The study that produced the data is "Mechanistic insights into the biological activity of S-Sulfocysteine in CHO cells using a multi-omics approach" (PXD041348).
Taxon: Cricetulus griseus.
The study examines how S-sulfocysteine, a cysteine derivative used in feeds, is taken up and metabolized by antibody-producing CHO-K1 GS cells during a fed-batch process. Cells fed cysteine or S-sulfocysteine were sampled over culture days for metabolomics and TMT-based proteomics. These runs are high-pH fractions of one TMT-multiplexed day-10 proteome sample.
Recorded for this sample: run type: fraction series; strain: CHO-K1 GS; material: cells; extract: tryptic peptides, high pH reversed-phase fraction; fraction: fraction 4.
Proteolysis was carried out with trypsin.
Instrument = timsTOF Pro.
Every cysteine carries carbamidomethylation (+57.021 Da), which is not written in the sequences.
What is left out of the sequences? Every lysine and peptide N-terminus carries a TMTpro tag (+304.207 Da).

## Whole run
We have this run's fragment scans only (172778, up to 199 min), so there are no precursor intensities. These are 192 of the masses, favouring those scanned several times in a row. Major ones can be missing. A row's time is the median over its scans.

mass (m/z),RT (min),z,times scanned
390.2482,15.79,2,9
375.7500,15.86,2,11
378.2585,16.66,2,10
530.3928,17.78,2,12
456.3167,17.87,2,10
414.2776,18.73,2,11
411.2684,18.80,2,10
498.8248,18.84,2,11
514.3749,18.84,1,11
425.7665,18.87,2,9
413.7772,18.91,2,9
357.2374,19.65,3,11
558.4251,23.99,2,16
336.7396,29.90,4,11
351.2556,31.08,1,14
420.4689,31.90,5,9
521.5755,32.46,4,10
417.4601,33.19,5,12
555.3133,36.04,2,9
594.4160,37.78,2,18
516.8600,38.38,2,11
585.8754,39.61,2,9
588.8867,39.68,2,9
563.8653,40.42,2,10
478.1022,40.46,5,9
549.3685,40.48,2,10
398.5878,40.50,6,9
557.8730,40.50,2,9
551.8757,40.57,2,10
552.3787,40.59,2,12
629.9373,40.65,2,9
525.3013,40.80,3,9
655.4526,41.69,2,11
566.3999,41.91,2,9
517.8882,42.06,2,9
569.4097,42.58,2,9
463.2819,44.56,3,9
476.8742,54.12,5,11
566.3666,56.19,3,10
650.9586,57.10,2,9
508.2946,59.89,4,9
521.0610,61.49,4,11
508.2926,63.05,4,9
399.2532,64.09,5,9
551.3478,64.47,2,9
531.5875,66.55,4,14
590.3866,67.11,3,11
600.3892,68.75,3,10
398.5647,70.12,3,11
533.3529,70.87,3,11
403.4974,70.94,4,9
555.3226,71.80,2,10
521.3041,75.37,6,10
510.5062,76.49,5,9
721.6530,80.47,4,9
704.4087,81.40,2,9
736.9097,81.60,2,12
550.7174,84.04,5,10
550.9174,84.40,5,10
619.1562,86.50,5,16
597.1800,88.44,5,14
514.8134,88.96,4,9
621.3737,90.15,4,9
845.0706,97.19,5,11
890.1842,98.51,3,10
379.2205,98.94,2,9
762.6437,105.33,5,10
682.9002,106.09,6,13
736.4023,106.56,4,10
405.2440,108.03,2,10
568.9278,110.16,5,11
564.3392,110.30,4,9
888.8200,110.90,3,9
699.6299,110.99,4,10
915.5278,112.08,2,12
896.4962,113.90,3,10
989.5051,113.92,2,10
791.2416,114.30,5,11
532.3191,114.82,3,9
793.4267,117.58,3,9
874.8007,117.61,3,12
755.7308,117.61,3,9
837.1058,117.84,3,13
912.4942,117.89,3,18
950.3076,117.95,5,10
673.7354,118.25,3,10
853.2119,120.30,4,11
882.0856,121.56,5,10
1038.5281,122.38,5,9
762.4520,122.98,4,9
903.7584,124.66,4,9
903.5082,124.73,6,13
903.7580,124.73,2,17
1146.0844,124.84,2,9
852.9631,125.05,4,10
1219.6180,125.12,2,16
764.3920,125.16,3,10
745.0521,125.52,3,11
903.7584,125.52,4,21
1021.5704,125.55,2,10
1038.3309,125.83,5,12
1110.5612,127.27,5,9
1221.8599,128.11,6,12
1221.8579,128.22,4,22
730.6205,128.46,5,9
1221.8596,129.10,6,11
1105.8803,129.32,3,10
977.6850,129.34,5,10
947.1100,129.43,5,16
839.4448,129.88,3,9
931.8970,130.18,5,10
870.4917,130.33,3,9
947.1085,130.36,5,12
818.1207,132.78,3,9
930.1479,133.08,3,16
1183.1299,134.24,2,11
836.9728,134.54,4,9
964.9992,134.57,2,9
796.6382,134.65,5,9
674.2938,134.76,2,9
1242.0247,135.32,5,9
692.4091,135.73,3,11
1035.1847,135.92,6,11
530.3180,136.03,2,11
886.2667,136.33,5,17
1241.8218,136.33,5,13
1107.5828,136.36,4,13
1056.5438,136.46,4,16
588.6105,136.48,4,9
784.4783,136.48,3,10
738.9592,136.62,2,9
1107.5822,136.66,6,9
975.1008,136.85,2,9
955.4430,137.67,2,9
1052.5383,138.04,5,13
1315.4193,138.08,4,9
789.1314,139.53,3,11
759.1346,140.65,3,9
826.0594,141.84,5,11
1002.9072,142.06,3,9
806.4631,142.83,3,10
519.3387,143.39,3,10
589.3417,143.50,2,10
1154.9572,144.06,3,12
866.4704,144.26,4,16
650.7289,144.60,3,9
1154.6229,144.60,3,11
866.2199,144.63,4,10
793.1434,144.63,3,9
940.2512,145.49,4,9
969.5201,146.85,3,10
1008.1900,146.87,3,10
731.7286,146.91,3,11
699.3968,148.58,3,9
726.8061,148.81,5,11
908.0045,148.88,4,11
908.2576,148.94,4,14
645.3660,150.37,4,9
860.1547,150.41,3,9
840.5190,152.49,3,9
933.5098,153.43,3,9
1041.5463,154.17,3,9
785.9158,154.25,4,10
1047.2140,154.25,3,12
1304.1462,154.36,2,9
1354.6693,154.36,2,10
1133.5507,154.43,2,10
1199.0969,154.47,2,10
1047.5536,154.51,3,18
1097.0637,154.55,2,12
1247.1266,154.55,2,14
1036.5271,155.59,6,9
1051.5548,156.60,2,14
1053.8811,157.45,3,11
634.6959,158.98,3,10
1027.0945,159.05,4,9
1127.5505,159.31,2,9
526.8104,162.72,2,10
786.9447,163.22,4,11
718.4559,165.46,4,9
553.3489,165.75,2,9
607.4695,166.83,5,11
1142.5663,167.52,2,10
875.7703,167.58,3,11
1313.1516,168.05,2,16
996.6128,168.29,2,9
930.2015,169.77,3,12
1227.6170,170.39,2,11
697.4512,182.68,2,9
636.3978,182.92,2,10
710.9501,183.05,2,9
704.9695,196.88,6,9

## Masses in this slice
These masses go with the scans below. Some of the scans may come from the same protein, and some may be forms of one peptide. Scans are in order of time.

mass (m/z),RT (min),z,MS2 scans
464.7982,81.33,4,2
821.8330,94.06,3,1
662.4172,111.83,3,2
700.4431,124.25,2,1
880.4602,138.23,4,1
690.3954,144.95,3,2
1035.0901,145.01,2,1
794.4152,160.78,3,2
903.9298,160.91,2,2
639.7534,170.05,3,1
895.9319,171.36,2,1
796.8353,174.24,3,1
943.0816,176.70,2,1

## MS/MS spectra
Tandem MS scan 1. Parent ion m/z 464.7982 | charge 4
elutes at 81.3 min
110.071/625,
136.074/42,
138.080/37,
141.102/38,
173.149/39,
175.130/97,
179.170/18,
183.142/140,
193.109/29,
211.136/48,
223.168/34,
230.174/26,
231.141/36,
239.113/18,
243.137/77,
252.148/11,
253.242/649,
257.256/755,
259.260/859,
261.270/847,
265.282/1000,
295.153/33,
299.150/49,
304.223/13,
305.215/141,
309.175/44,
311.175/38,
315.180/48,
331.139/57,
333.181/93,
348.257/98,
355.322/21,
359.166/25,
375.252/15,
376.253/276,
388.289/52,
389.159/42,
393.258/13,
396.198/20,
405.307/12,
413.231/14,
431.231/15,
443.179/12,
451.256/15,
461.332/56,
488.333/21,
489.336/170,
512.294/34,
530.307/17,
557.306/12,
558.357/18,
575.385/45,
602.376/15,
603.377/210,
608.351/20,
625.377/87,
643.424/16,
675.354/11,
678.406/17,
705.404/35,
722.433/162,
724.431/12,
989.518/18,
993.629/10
What each peak is:
110.071 → imm(H)
376.253 → b1
603.377 → b3
489.336 → b2
722.433 → y6
305.215 → intact tag
348.257 → a1
625.377 → y5
575.385 → a3
705.404 → y6-NH3
512.294 → y4
295.153 → y2-NH3
608.351 → y5-NH3
396.198 → y3-NH3
413.231 → y3
Proposed sequence: ALNVKPLVTHR
Posterior probability: 99%
From: Sorbitol dehydrogenase (Sord, G3H0S4)

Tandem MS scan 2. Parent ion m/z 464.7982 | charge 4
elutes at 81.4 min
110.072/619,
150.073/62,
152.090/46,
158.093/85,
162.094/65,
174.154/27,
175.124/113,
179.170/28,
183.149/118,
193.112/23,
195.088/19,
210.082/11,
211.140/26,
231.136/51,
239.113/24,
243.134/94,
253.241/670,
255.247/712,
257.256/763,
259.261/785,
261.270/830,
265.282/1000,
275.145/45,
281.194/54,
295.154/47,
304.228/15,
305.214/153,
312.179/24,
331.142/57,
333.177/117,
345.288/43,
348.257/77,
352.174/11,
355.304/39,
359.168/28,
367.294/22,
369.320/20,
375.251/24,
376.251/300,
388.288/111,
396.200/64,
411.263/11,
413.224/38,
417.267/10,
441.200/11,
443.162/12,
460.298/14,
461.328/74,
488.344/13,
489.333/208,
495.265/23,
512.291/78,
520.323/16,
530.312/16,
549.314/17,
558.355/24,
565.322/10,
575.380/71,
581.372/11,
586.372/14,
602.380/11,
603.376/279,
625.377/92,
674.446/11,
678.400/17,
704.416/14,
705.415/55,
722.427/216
Same precursor as scan 1 and at about the same time. Shared peaks include scan 1's b1, b2, b3, y3, y4, y5 and y6.
What each peak is:
110.072 → imm(H)
376.251 → b1
603.376 → b3
722.427 → y6
489.333 → b2
305.214 → intact tag
625.377 → y5
158.093 → y1-NH3
512.291 → y4
348.257 → a1
575.380 → a3
396.200 → y3-NH3
295.154 → y2-NH3
413.224 → y3
312.179 → y2
495.265 → y4-NH3
704.416 → y6-H2O
460.298 → precursor-H2O++++
Proposed sequence: ALNVKPLVTHR
Posterior probability: 99%
From: Sorbitol dehydrogenase (Sord, G3H0S4)

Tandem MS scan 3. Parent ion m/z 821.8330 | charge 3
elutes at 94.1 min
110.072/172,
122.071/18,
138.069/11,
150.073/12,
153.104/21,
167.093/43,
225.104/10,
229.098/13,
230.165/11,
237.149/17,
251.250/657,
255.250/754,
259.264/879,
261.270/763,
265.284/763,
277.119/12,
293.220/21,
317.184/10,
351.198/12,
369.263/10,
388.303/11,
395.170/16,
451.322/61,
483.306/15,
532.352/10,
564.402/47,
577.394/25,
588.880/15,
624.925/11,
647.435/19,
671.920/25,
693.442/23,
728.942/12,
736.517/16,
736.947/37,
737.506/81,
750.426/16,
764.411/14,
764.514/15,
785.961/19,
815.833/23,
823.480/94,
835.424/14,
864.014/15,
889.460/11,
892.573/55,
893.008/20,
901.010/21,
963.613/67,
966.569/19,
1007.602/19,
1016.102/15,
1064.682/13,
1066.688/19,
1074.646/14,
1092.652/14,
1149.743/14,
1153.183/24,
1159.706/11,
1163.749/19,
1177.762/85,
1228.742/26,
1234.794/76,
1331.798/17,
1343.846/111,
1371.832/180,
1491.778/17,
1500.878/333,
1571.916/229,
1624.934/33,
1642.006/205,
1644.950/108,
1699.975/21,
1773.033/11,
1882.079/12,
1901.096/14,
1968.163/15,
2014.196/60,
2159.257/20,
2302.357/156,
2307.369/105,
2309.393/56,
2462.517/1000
What each peak is:
1500.878 → b8
1571.916 → b9
1371.832 → b7
110.072 → imm(H)
1343.846 → a7
1177.762 → b5
737.506 → b1
1234.794 → b6
963.613 → y7
451.322 → y1
892.573 → y6
564.402 → y2
1624.934 → b10-H2O
815.833 → precursor-H2O+++
901.010 → b12++
1699.975 → b11
483.306 → b3++
764.514 → y4
1074.646 → y8-H2O
1092.652 → y8
1064.682 → b4
1882.079 → b13-H2O
369.263 → b1++
Proposed sequence: KPMVLGHEAAGTVIK
Posterior probability: 99%
From: Sorbitol dehydrogenase (Sord, G3H0S4)

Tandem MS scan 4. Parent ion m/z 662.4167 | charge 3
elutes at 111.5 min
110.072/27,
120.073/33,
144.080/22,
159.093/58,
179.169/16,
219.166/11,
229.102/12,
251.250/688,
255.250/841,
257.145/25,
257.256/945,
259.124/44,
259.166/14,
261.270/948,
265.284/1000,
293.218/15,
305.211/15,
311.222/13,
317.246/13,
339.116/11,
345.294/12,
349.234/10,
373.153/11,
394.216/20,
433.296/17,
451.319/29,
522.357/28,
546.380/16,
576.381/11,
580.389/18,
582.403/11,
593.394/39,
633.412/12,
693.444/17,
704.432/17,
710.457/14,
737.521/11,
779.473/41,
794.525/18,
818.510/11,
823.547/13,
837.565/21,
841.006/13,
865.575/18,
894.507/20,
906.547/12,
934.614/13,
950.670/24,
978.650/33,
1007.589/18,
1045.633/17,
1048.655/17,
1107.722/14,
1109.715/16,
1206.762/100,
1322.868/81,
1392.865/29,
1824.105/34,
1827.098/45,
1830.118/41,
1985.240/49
What each peak is:
1206.762 → b5
159.093 → imm(W)
1985.240 → precursor
779.473 → y4
593.394 → y3
978.650 → b3
1392.865 → b6
451.319 → y1
522.357 → y2
950.670 → a3
837.565 → a2
894.507 → y5
865.575 → b2
1007.589 → y6
433.296 → b2++
546.380 → b4++
737.521 → b1
Proposed sequence: KQILDWAAK
Posterior probability: 90%
From: Endoglin (Eng, A0A8C2MBV1)

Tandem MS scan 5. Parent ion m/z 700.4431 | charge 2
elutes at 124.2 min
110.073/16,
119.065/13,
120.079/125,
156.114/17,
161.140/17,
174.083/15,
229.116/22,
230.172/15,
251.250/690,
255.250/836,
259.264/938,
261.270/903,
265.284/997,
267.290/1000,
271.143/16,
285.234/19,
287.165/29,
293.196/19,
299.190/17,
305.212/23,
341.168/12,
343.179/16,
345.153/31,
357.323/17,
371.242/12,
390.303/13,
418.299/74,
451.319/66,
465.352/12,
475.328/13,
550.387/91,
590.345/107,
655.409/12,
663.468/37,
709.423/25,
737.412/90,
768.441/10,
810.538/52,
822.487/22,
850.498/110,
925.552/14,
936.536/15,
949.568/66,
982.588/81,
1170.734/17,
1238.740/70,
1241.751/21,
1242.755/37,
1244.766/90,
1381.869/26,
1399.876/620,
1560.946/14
What each peak is:
1399.876 → precursor
120.079 → imm(F)
850.498 → b5
590.345 → b3
550.387 → y2
737.412 → b4
982.588 → y6
418.299 → b1
949.568 → b6
451.319 → y1
810.538 → y4
663.468 → y3
709.423 → a4
305.212 → intact tag
390.303 → a1
Proposed sequence: IGDFIVK
Posterior probability: 90%
From: Sorbitol dehydrogenase (Sord, G3H0S4)

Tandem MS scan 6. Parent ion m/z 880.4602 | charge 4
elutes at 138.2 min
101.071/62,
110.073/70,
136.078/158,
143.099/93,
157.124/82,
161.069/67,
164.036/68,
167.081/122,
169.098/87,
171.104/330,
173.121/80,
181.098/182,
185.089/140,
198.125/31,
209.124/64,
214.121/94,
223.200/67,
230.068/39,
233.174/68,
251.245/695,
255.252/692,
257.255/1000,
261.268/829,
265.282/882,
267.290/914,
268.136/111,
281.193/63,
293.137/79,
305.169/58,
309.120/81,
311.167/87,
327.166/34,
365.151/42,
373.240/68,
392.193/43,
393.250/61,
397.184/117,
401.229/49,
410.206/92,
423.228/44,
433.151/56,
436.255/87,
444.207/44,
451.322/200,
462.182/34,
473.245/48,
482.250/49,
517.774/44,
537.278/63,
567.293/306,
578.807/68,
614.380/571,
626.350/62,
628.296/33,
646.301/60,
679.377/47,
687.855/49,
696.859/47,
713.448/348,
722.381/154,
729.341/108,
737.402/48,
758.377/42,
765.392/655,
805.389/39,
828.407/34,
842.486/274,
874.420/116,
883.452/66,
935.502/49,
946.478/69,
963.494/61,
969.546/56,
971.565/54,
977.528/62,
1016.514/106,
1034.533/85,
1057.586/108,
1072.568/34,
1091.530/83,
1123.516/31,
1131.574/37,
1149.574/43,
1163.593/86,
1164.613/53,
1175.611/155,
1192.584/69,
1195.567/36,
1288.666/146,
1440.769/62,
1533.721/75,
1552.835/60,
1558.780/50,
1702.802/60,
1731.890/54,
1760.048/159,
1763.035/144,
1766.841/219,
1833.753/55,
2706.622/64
What each peak is:
765.392 → b4
614.380 → y2
713.448 → y3
567.293 → b2
842.486 → y4
451.322 → y1
136.078 → imm(Y)
1057.586 → y6
1016.514 → b7-H2O
436.255 → b1
1034.533 → b7
1192.584 → b9
101.071 → imm(Q)
963.494 → b6
1552.835 → y11-NH3
935.502 → a6
737.402 → a4
444.207 → VSQE internal
327.166 → PTAG internal
Proposed sequence: MMPTPTAGTLSCNVALQPSTVSQEVYK
Posterior probability: 90%
From: Endoglin (Eng, A0A8C2MBV1)

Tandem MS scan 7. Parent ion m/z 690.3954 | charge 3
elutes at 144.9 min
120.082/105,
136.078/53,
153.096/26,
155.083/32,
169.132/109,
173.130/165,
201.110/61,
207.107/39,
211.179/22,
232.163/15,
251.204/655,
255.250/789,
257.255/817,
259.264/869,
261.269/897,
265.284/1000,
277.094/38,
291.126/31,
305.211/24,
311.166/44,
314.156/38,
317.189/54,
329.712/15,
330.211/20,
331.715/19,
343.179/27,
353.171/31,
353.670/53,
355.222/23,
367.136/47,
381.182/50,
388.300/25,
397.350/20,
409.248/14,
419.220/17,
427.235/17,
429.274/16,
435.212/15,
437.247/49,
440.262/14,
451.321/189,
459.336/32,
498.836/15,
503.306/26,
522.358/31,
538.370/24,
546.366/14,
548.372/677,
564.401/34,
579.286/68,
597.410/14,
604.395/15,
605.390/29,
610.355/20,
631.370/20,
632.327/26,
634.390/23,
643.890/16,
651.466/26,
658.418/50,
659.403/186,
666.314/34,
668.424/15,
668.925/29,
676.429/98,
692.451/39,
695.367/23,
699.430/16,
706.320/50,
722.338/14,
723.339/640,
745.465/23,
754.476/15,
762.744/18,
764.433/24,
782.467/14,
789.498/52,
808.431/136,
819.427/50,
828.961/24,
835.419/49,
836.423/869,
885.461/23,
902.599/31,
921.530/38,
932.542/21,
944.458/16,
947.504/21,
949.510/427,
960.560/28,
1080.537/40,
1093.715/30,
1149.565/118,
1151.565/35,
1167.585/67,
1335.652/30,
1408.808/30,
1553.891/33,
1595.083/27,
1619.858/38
What each peak is:
836.423 → b5
548.372 → y2
723.339 → b4
949.510 → b6
451.321 → y1
659.403 → y3-NH3
808.431 → a5
1149.565 → b8-H2O
676.429 → y3
579.286 → b2
1167.585 → b8
706.320 → b4-NH3
658.418 → y3-H2O
437.247 → a1
1080.537 → b7
666.314 → b3
902.599 → y5
305.211 → intact tag
330.211 → y3-NH3++
Proposed sequence: CNSGLLMSLIQPK
Posterior probability: 99%
From: Endoglin (Eng, A0A8C2MBV1)

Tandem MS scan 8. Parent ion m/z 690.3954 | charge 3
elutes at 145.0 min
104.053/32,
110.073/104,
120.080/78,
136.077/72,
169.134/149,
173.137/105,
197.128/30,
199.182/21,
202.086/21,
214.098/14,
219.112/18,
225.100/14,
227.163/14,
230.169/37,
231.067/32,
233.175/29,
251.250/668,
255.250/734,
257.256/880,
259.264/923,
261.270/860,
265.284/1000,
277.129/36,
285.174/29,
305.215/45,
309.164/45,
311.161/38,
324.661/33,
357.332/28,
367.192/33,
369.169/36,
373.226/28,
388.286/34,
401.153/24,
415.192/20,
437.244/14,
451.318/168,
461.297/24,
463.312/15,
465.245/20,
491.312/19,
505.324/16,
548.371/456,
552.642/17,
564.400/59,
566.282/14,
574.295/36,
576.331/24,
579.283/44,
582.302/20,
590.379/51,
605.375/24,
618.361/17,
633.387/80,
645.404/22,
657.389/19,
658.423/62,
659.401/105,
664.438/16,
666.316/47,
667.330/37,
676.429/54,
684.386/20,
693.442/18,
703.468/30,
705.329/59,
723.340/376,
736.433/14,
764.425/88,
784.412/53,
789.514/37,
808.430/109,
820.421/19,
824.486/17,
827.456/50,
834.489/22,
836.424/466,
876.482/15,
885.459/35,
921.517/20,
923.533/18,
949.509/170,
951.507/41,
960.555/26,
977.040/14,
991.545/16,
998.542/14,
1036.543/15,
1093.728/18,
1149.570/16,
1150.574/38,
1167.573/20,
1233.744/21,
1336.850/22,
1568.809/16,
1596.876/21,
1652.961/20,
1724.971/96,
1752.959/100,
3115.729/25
The same precursor as scan 7 and at about the same time. The peaks in common include that scan's b3, b4, b5, b6, b8, y1, y2 and y3.
What each peak is:
836.424 → b5
548.371 → y2
723.340 → b4
949.509 → b6
451.318 → y1
808.430 → a5
659.401 → y3-NH3
658.423 → y3-H2O
705.329 → b4-H2O
676.429 → y3
666.316 → b3
305.215 → intact tag
579.283 → b2
789.514 → y4
104.053 → imm(M)
1233.744 → y8
921.517 → a6
1167.573 → b8
465.245 → b1
684.386 → precursor-H2O+++
1149.570 → b8-H2O
437.244 → a1
Proposed sequence: CNSGLLMSLIQPK
Posterior probability: 99%
From: Endoglin (Eng, A0A8C2MBV1)

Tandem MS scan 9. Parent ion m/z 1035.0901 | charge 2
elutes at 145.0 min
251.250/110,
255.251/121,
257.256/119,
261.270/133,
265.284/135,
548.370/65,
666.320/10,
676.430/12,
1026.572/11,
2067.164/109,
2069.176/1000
Same neutral mass as scan 7, at another charge and at about the same time. Shared peaks include that scan's b3, y2 and y3.
What each peak is:
2069.176 → precursor
548.370 → y2
676.430 → y3
1026.572 → precursor-NH3++
666.320 → b3
Proposed sequence: CNSGLLMSLIQPK
Posterior probability: 90%
From: Endoglin (Eng, A0A8C2MBV1)

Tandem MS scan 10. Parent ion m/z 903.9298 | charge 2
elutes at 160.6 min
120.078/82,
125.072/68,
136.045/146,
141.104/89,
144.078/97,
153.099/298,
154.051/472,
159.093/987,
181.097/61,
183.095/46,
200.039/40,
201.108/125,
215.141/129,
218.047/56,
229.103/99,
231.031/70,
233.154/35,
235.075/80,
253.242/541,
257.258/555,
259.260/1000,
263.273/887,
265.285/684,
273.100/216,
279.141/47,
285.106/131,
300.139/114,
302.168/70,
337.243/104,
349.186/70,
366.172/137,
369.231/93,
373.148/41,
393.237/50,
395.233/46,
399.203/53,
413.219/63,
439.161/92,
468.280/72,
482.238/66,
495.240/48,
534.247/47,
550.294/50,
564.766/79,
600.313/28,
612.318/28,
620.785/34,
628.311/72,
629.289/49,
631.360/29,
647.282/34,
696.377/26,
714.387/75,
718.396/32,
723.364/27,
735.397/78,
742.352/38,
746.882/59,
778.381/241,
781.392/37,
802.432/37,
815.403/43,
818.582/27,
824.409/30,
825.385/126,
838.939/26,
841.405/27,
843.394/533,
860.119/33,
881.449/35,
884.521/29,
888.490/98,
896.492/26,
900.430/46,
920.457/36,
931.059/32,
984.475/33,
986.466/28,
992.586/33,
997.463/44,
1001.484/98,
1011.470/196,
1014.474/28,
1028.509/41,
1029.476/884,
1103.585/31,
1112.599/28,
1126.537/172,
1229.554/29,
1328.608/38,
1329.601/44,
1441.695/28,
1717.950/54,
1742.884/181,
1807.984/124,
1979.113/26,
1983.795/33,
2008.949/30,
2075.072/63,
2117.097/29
What each peak is:
159.093 → imm(W)
1029.476 → b5
843.394 → b4
778.381 → y7
1011.470 → b5-H2O
1126.537 → b6
366.172 → y3
215.141 → y2-CH4SO
825.385 → b4-H2O
300.139 → PMA internal
1001.484 → a5
714.387 → y7-CH4SO
468.280 → b1
628.311 → b2
550.294 → y5
279.141 → y2
1329.601 → b8 M+1
815.403 → a4
1328.608 → b8
742.352 → b3
1441.695 → b9
600.313 → a2
Proposed sequence: YCNTWPMAISM[Oxidation]L
Posterior probability: 99%
From: Sorbitol dehydrogenase (Sord, G3H0S4)

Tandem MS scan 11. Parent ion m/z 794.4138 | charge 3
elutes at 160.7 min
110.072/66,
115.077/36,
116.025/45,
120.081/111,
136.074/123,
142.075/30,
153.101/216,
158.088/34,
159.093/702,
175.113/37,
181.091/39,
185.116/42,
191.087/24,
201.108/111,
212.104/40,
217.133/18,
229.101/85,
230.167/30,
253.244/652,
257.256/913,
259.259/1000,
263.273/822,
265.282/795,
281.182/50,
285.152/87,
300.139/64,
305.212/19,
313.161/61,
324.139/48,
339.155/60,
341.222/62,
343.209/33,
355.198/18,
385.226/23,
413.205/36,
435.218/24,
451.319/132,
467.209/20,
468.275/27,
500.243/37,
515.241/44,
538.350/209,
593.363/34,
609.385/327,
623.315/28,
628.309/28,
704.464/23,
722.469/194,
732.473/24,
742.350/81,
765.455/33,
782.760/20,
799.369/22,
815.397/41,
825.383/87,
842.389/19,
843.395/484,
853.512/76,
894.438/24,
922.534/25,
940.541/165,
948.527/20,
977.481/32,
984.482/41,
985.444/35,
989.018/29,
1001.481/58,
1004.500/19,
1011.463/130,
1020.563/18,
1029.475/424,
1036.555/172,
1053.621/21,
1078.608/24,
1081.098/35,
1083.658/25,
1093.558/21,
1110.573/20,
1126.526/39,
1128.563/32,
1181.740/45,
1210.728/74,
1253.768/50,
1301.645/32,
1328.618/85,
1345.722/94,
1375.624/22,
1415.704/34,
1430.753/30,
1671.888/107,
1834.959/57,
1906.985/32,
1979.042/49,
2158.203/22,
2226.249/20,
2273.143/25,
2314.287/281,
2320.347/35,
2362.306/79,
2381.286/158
Compared with scan 10, the neutral mass is about 574.37 Da heavier. The peaks in common include scan 10's b1, b2, b3, b4, b5, b6 and b8. Shifted by that mass: that scan's y2 to 853.512 (y5 here), y3 to 940.541 (y6 here).
What each peak is:
159.093 → imm(W)
843.395 → b4
1029.475 → b5
609.385 → y3
538.350 → y2
722.469 → y4
940.541 → y6
451.319 → y1
1011.463 → b5-H2O
136.074 → imm(Y)
825.383 → b4-H2O
1328.618 → b8
742.350 → b3
853.512 → y5
300.139 → PMA internal
1001.481 → a5
815.397 → a4
1126.526 → b6
628.309 → b2
468.275 → b1
922.534 → y6-H2O
704.464 → y4-H2O
1053.621 → y7
305.212 → intact tag
Proposed sequence: YCNTWPMAISMLASK
Posterior probability: 99%
From: Sorbitol dehydrogenase (Sord, G3H0S4)

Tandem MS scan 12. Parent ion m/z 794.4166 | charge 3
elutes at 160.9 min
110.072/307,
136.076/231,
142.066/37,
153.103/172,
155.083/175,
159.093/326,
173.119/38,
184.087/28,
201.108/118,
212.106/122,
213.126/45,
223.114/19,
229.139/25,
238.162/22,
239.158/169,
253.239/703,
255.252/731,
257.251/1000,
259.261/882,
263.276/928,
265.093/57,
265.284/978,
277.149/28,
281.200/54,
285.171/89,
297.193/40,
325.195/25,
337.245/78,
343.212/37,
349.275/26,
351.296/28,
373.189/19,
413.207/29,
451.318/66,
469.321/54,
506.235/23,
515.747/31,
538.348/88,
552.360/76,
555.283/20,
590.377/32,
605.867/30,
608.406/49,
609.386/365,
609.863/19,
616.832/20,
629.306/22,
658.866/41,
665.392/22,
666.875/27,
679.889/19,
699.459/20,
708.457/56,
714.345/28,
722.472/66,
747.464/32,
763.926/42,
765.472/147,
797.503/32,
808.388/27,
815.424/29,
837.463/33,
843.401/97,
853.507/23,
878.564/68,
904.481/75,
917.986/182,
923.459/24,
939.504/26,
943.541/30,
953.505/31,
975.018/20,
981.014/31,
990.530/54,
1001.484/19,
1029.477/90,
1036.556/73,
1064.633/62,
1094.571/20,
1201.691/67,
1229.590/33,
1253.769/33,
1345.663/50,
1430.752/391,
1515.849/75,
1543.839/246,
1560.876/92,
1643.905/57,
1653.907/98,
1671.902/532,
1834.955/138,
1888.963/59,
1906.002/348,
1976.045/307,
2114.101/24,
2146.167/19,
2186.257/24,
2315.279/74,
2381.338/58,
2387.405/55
Same precursor as scan 11 and at about the same time. The peaks in common include that scan's b4, b5, y1, y2, y3, y4 and y5.
What each peak is:
609.386 → y3
159.093 → imm(W)
136.076 → imm(Y)
843.401 → b4
1029.477 → b5
538.348 → y2
451.318 → y1
722.472 → y4
714.345 → a3
853.507 → y5
1001.484 → a5
Proposed sequence: YCNTWPMAISMLASK
Posterior probability: 90%
From: Sorbitol dehydrogenase (Sord, G3H0S4)

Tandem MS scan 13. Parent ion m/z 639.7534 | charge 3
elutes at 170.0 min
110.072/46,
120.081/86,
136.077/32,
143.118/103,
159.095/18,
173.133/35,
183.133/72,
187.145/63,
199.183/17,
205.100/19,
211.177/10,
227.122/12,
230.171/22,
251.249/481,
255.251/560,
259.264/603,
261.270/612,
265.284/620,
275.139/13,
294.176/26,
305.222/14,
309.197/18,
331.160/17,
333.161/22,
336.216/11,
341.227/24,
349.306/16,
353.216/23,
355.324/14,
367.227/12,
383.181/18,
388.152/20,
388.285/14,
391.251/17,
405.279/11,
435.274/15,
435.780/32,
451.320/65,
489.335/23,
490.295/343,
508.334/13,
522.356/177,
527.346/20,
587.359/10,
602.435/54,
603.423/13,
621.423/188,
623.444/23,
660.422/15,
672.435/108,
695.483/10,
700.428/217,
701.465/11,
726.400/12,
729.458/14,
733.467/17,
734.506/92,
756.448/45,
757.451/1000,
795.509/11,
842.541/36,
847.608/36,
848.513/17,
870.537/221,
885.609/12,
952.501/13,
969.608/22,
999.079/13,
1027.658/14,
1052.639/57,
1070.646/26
What each peak is:
757.451 → b6
490.295 → b3
870.537 → b7
700.428 → b5
621.423 → y3
522.356 → y2
672.435 → a5
734.506 → y4
451.320 → y1
1052.639 → b9-H2O
842.541 → a7
1070.646 → b9
969.608 → b8
729.458 → a6
405.279 → a2
Proposed sequence: GAGPIGIVTLLVAK
Posterior probability: 99%
From: Sorbitol dehydrogenase (Sord, G3H0S4)

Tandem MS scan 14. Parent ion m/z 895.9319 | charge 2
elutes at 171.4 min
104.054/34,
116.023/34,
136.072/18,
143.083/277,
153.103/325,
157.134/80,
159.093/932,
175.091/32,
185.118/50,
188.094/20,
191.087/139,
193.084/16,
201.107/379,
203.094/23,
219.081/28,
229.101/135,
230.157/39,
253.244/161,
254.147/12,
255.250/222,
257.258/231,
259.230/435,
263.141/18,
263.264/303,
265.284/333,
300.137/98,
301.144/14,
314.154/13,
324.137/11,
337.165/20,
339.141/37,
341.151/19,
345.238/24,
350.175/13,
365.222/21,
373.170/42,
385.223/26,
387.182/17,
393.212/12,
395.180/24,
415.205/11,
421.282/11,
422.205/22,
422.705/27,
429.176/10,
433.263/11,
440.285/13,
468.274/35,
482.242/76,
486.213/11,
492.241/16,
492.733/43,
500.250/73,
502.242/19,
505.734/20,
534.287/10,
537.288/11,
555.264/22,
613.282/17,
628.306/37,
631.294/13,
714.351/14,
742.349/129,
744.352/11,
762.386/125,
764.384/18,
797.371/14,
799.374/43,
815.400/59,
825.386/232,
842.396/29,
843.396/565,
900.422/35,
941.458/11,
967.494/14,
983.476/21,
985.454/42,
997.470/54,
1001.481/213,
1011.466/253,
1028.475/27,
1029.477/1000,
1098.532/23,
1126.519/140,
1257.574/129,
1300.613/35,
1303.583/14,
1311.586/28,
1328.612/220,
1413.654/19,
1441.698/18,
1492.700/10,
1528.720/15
Against scan 10, this peptide measures about 16.00 Da lighter. Shared peaks include that scan's b1, b2, b3, b4, b5, b6, b8 and b9. Shifted by that mass: scan 10's y2 to 263.141, y3 to 350.175, y5 to 534.287, y7 to 762.386.
What each peak is:
1029.477 → b5
159.093 → imm(W)
843.396 → b4
201.107 → PM-CO internal
1011.466 → b5-H2O
825.386 → b4-H2O
1328.612 → b8
1001.481 → a5
1126.519 → b6
229.101 → PM internal
742.349 → b3
1257.574 → b7
762.386 → y7
300.137 → PMA internal
500.250 → PMAIS internal
815.400 → a4
628.306 → b2
1300.613 → a8
468.274 → b1
104.054 → imm(M)
1311.586 → b8-NH3
219.081 → SM internal
1098.532 → a6
263.141 → y2
1441.698 → b9
1528.720 → b10
714.351 → a3
631.294 → PMAISM internal
440.285 → a1
350.175 → y3
486.213 → WPMA internal
534.287 → y5
Proposed sequence: YCNTWPMAISML
Posterior probability: 99%
From: Sorbitol dehydrogenase (Sord, G3H0S4)

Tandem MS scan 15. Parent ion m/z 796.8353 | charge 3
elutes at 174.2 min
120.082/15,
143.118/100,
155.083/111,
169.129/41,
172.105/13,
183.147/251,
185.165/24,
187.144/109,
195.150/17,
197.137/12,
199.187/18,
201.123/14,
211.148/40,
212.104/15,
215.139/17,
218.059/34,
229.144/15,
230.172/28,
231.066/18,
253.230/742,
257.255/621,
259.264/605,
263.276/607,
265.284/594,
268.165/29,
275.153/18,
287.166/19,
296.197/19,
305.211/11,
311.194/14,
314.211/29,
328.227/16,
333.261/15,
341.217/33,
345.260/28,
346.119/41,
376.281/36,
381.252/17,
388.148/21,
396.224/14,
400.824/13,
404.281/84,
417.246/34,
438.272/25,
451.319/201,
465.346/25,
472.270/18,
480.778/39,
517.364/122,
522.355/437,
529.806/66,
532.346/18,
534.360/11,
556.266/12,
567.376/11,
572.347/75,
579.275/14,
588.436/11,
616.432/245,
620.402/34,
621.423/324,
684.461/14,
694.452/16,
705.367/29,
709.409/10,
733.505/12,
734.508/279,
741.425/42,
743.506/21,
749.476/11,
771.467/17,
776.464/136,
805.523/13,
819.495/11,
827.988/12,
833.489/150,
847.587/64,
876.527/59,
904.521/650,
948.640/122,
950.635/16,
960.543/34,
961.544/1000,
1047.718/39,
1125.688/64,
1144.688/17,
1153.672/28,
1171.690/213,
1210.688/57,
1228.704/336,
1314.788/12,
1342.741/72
Against scan 13, the neutral mass is about 471.25 Da heavier. Shared peaks include scan 13's y1, y2, y3 and y4. Moved by the same mass: scan 13's b3 to 961.544 (b7 here), b5 to 1171.690 (b9 here), b6 to 1228.704 (b10 here).
What each peak is:
961.544 → b7
904.521 → b6
522.355 → y2
1228.704 → b10
621.423 → y3
734.508 → y4
616.432 → b3
1171.690 → b9
451.319 → y1
833.489 → b5
776.464 → b4
517.364 → b2
948.640 → y6
155.083 → GP internal
187.144 → TL-CO internal
404.281 → b1
847.587 → y5
876.527 → a6
1210.688 → b10-H2O
346.119 → CGAG internal
1047.718 → y7
218.059 → CG internal
268.165 → GPI internal
1153.672 → b9-H2O
215.139 → TL internal
381.252 → PIGI internal
201.123 → VT internal
305.211 → intact tag
588.436 → a3
Proposed sequence: VLVCGAGPIGIVTLLVAK
Posterior probability: 99%
From: Sorbitol dehydrogenase (Sord, G3H0S4)

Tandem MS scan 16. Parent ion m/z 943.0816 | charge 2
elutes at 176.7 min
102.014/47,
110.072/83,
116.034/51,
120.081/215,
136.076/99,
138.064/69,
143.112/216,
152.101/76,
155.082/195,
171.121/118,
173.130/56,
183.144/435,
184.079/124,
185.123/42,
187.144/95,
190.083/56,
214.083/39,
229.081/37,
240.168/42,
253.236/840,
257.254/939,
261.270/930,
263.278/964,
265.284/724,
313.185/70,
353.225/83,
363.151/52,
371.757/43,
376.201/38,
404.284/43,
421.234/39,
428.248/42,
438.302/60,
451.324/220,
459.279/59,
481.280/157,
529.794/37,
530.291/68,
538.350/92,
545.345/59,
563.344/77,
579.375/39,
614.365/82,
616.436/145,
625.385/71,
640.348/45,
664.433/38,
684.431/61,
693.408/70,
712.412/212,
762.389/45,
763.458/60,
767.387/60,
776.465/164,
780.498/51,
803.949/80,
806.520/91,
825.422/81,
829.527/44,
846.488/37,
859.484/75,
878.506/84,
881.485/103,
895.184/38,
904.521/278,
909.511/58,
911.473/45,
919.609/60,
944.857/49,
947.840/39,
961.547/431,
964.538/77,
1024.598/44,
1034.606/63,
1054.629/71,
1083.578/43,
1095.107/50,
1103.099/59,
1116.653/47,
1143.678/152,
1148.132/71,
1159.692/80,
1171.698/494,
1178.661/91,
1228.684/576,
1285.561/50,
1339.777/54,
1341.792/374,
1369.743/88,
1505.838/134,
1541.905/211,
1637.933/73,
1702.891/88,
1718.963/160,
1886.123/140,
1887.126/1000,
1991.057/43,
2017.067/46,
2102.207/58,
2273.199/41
Relative to scan 15, the neutral mass is about 503.34 Da lighter. Shared peaks include scan 15's b1, b3, b4, b6, b7 and b9.
What each peak is:
1171.698 → b9
961.547 → b7
1341.792 → b11
904.521 → b6
1541.905 → b13
776.465 → b4
616.436 → b3
404.284 → b1
Proposed sequence: VLVCGAGPIGIVTLLV
Posterior probability: 99%
From: Sorbitol dehydrogenase (Sord, G3H0S4)

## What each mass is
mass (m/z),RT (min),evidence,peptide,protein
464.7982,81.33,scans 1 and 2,ALNVKPLVTHR,Sord
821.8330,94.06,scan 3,KPMVLGHEAAGTVIK,Sord
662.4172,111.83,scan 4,KQILDWAAK,Eng
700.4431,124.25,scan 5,IGDFIVK,Sord
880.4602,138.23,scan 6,MMPTPTAGTLSCNVALQPSTVSQEVYK,Eng
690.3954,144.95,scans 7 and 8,CNSGLLMSLIQPK,Eng
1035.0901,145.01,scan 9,CNSGLLMSLIQPK,Eng
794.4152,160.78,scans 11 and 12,YCNTWPMAISMLASK,Sord
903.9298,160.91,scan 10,YCNTWPMAISM[Oxidation]L,Sord
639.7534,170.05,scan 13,GAGPIGIVTLLVAK,Sord
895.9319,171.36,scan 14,YCNTWPMAISML,Sord
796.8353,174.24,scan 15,VLVCGAGPIGIVTLLVAK,Sord
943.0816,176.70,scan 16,VLVCGAGPIGIVTLLV,Sord

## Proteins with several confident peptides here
- Scans 1, 2, 3, 5, 10, 11, 12, 13, 14, 15 and 16: 8 peptides of Sorbitol dehydrogenase (Sord, G3H0S4). These scans cover residues 57-78, 176-193 and 300-325 of its 357 residues.
- Scans 4, 6, 7, 8 and 9: 3 peptides of Endoglin (Eng, A0A8C2MBV1). These scans cover residues 154-162, 360-372 and 548-574 of its 663 residues.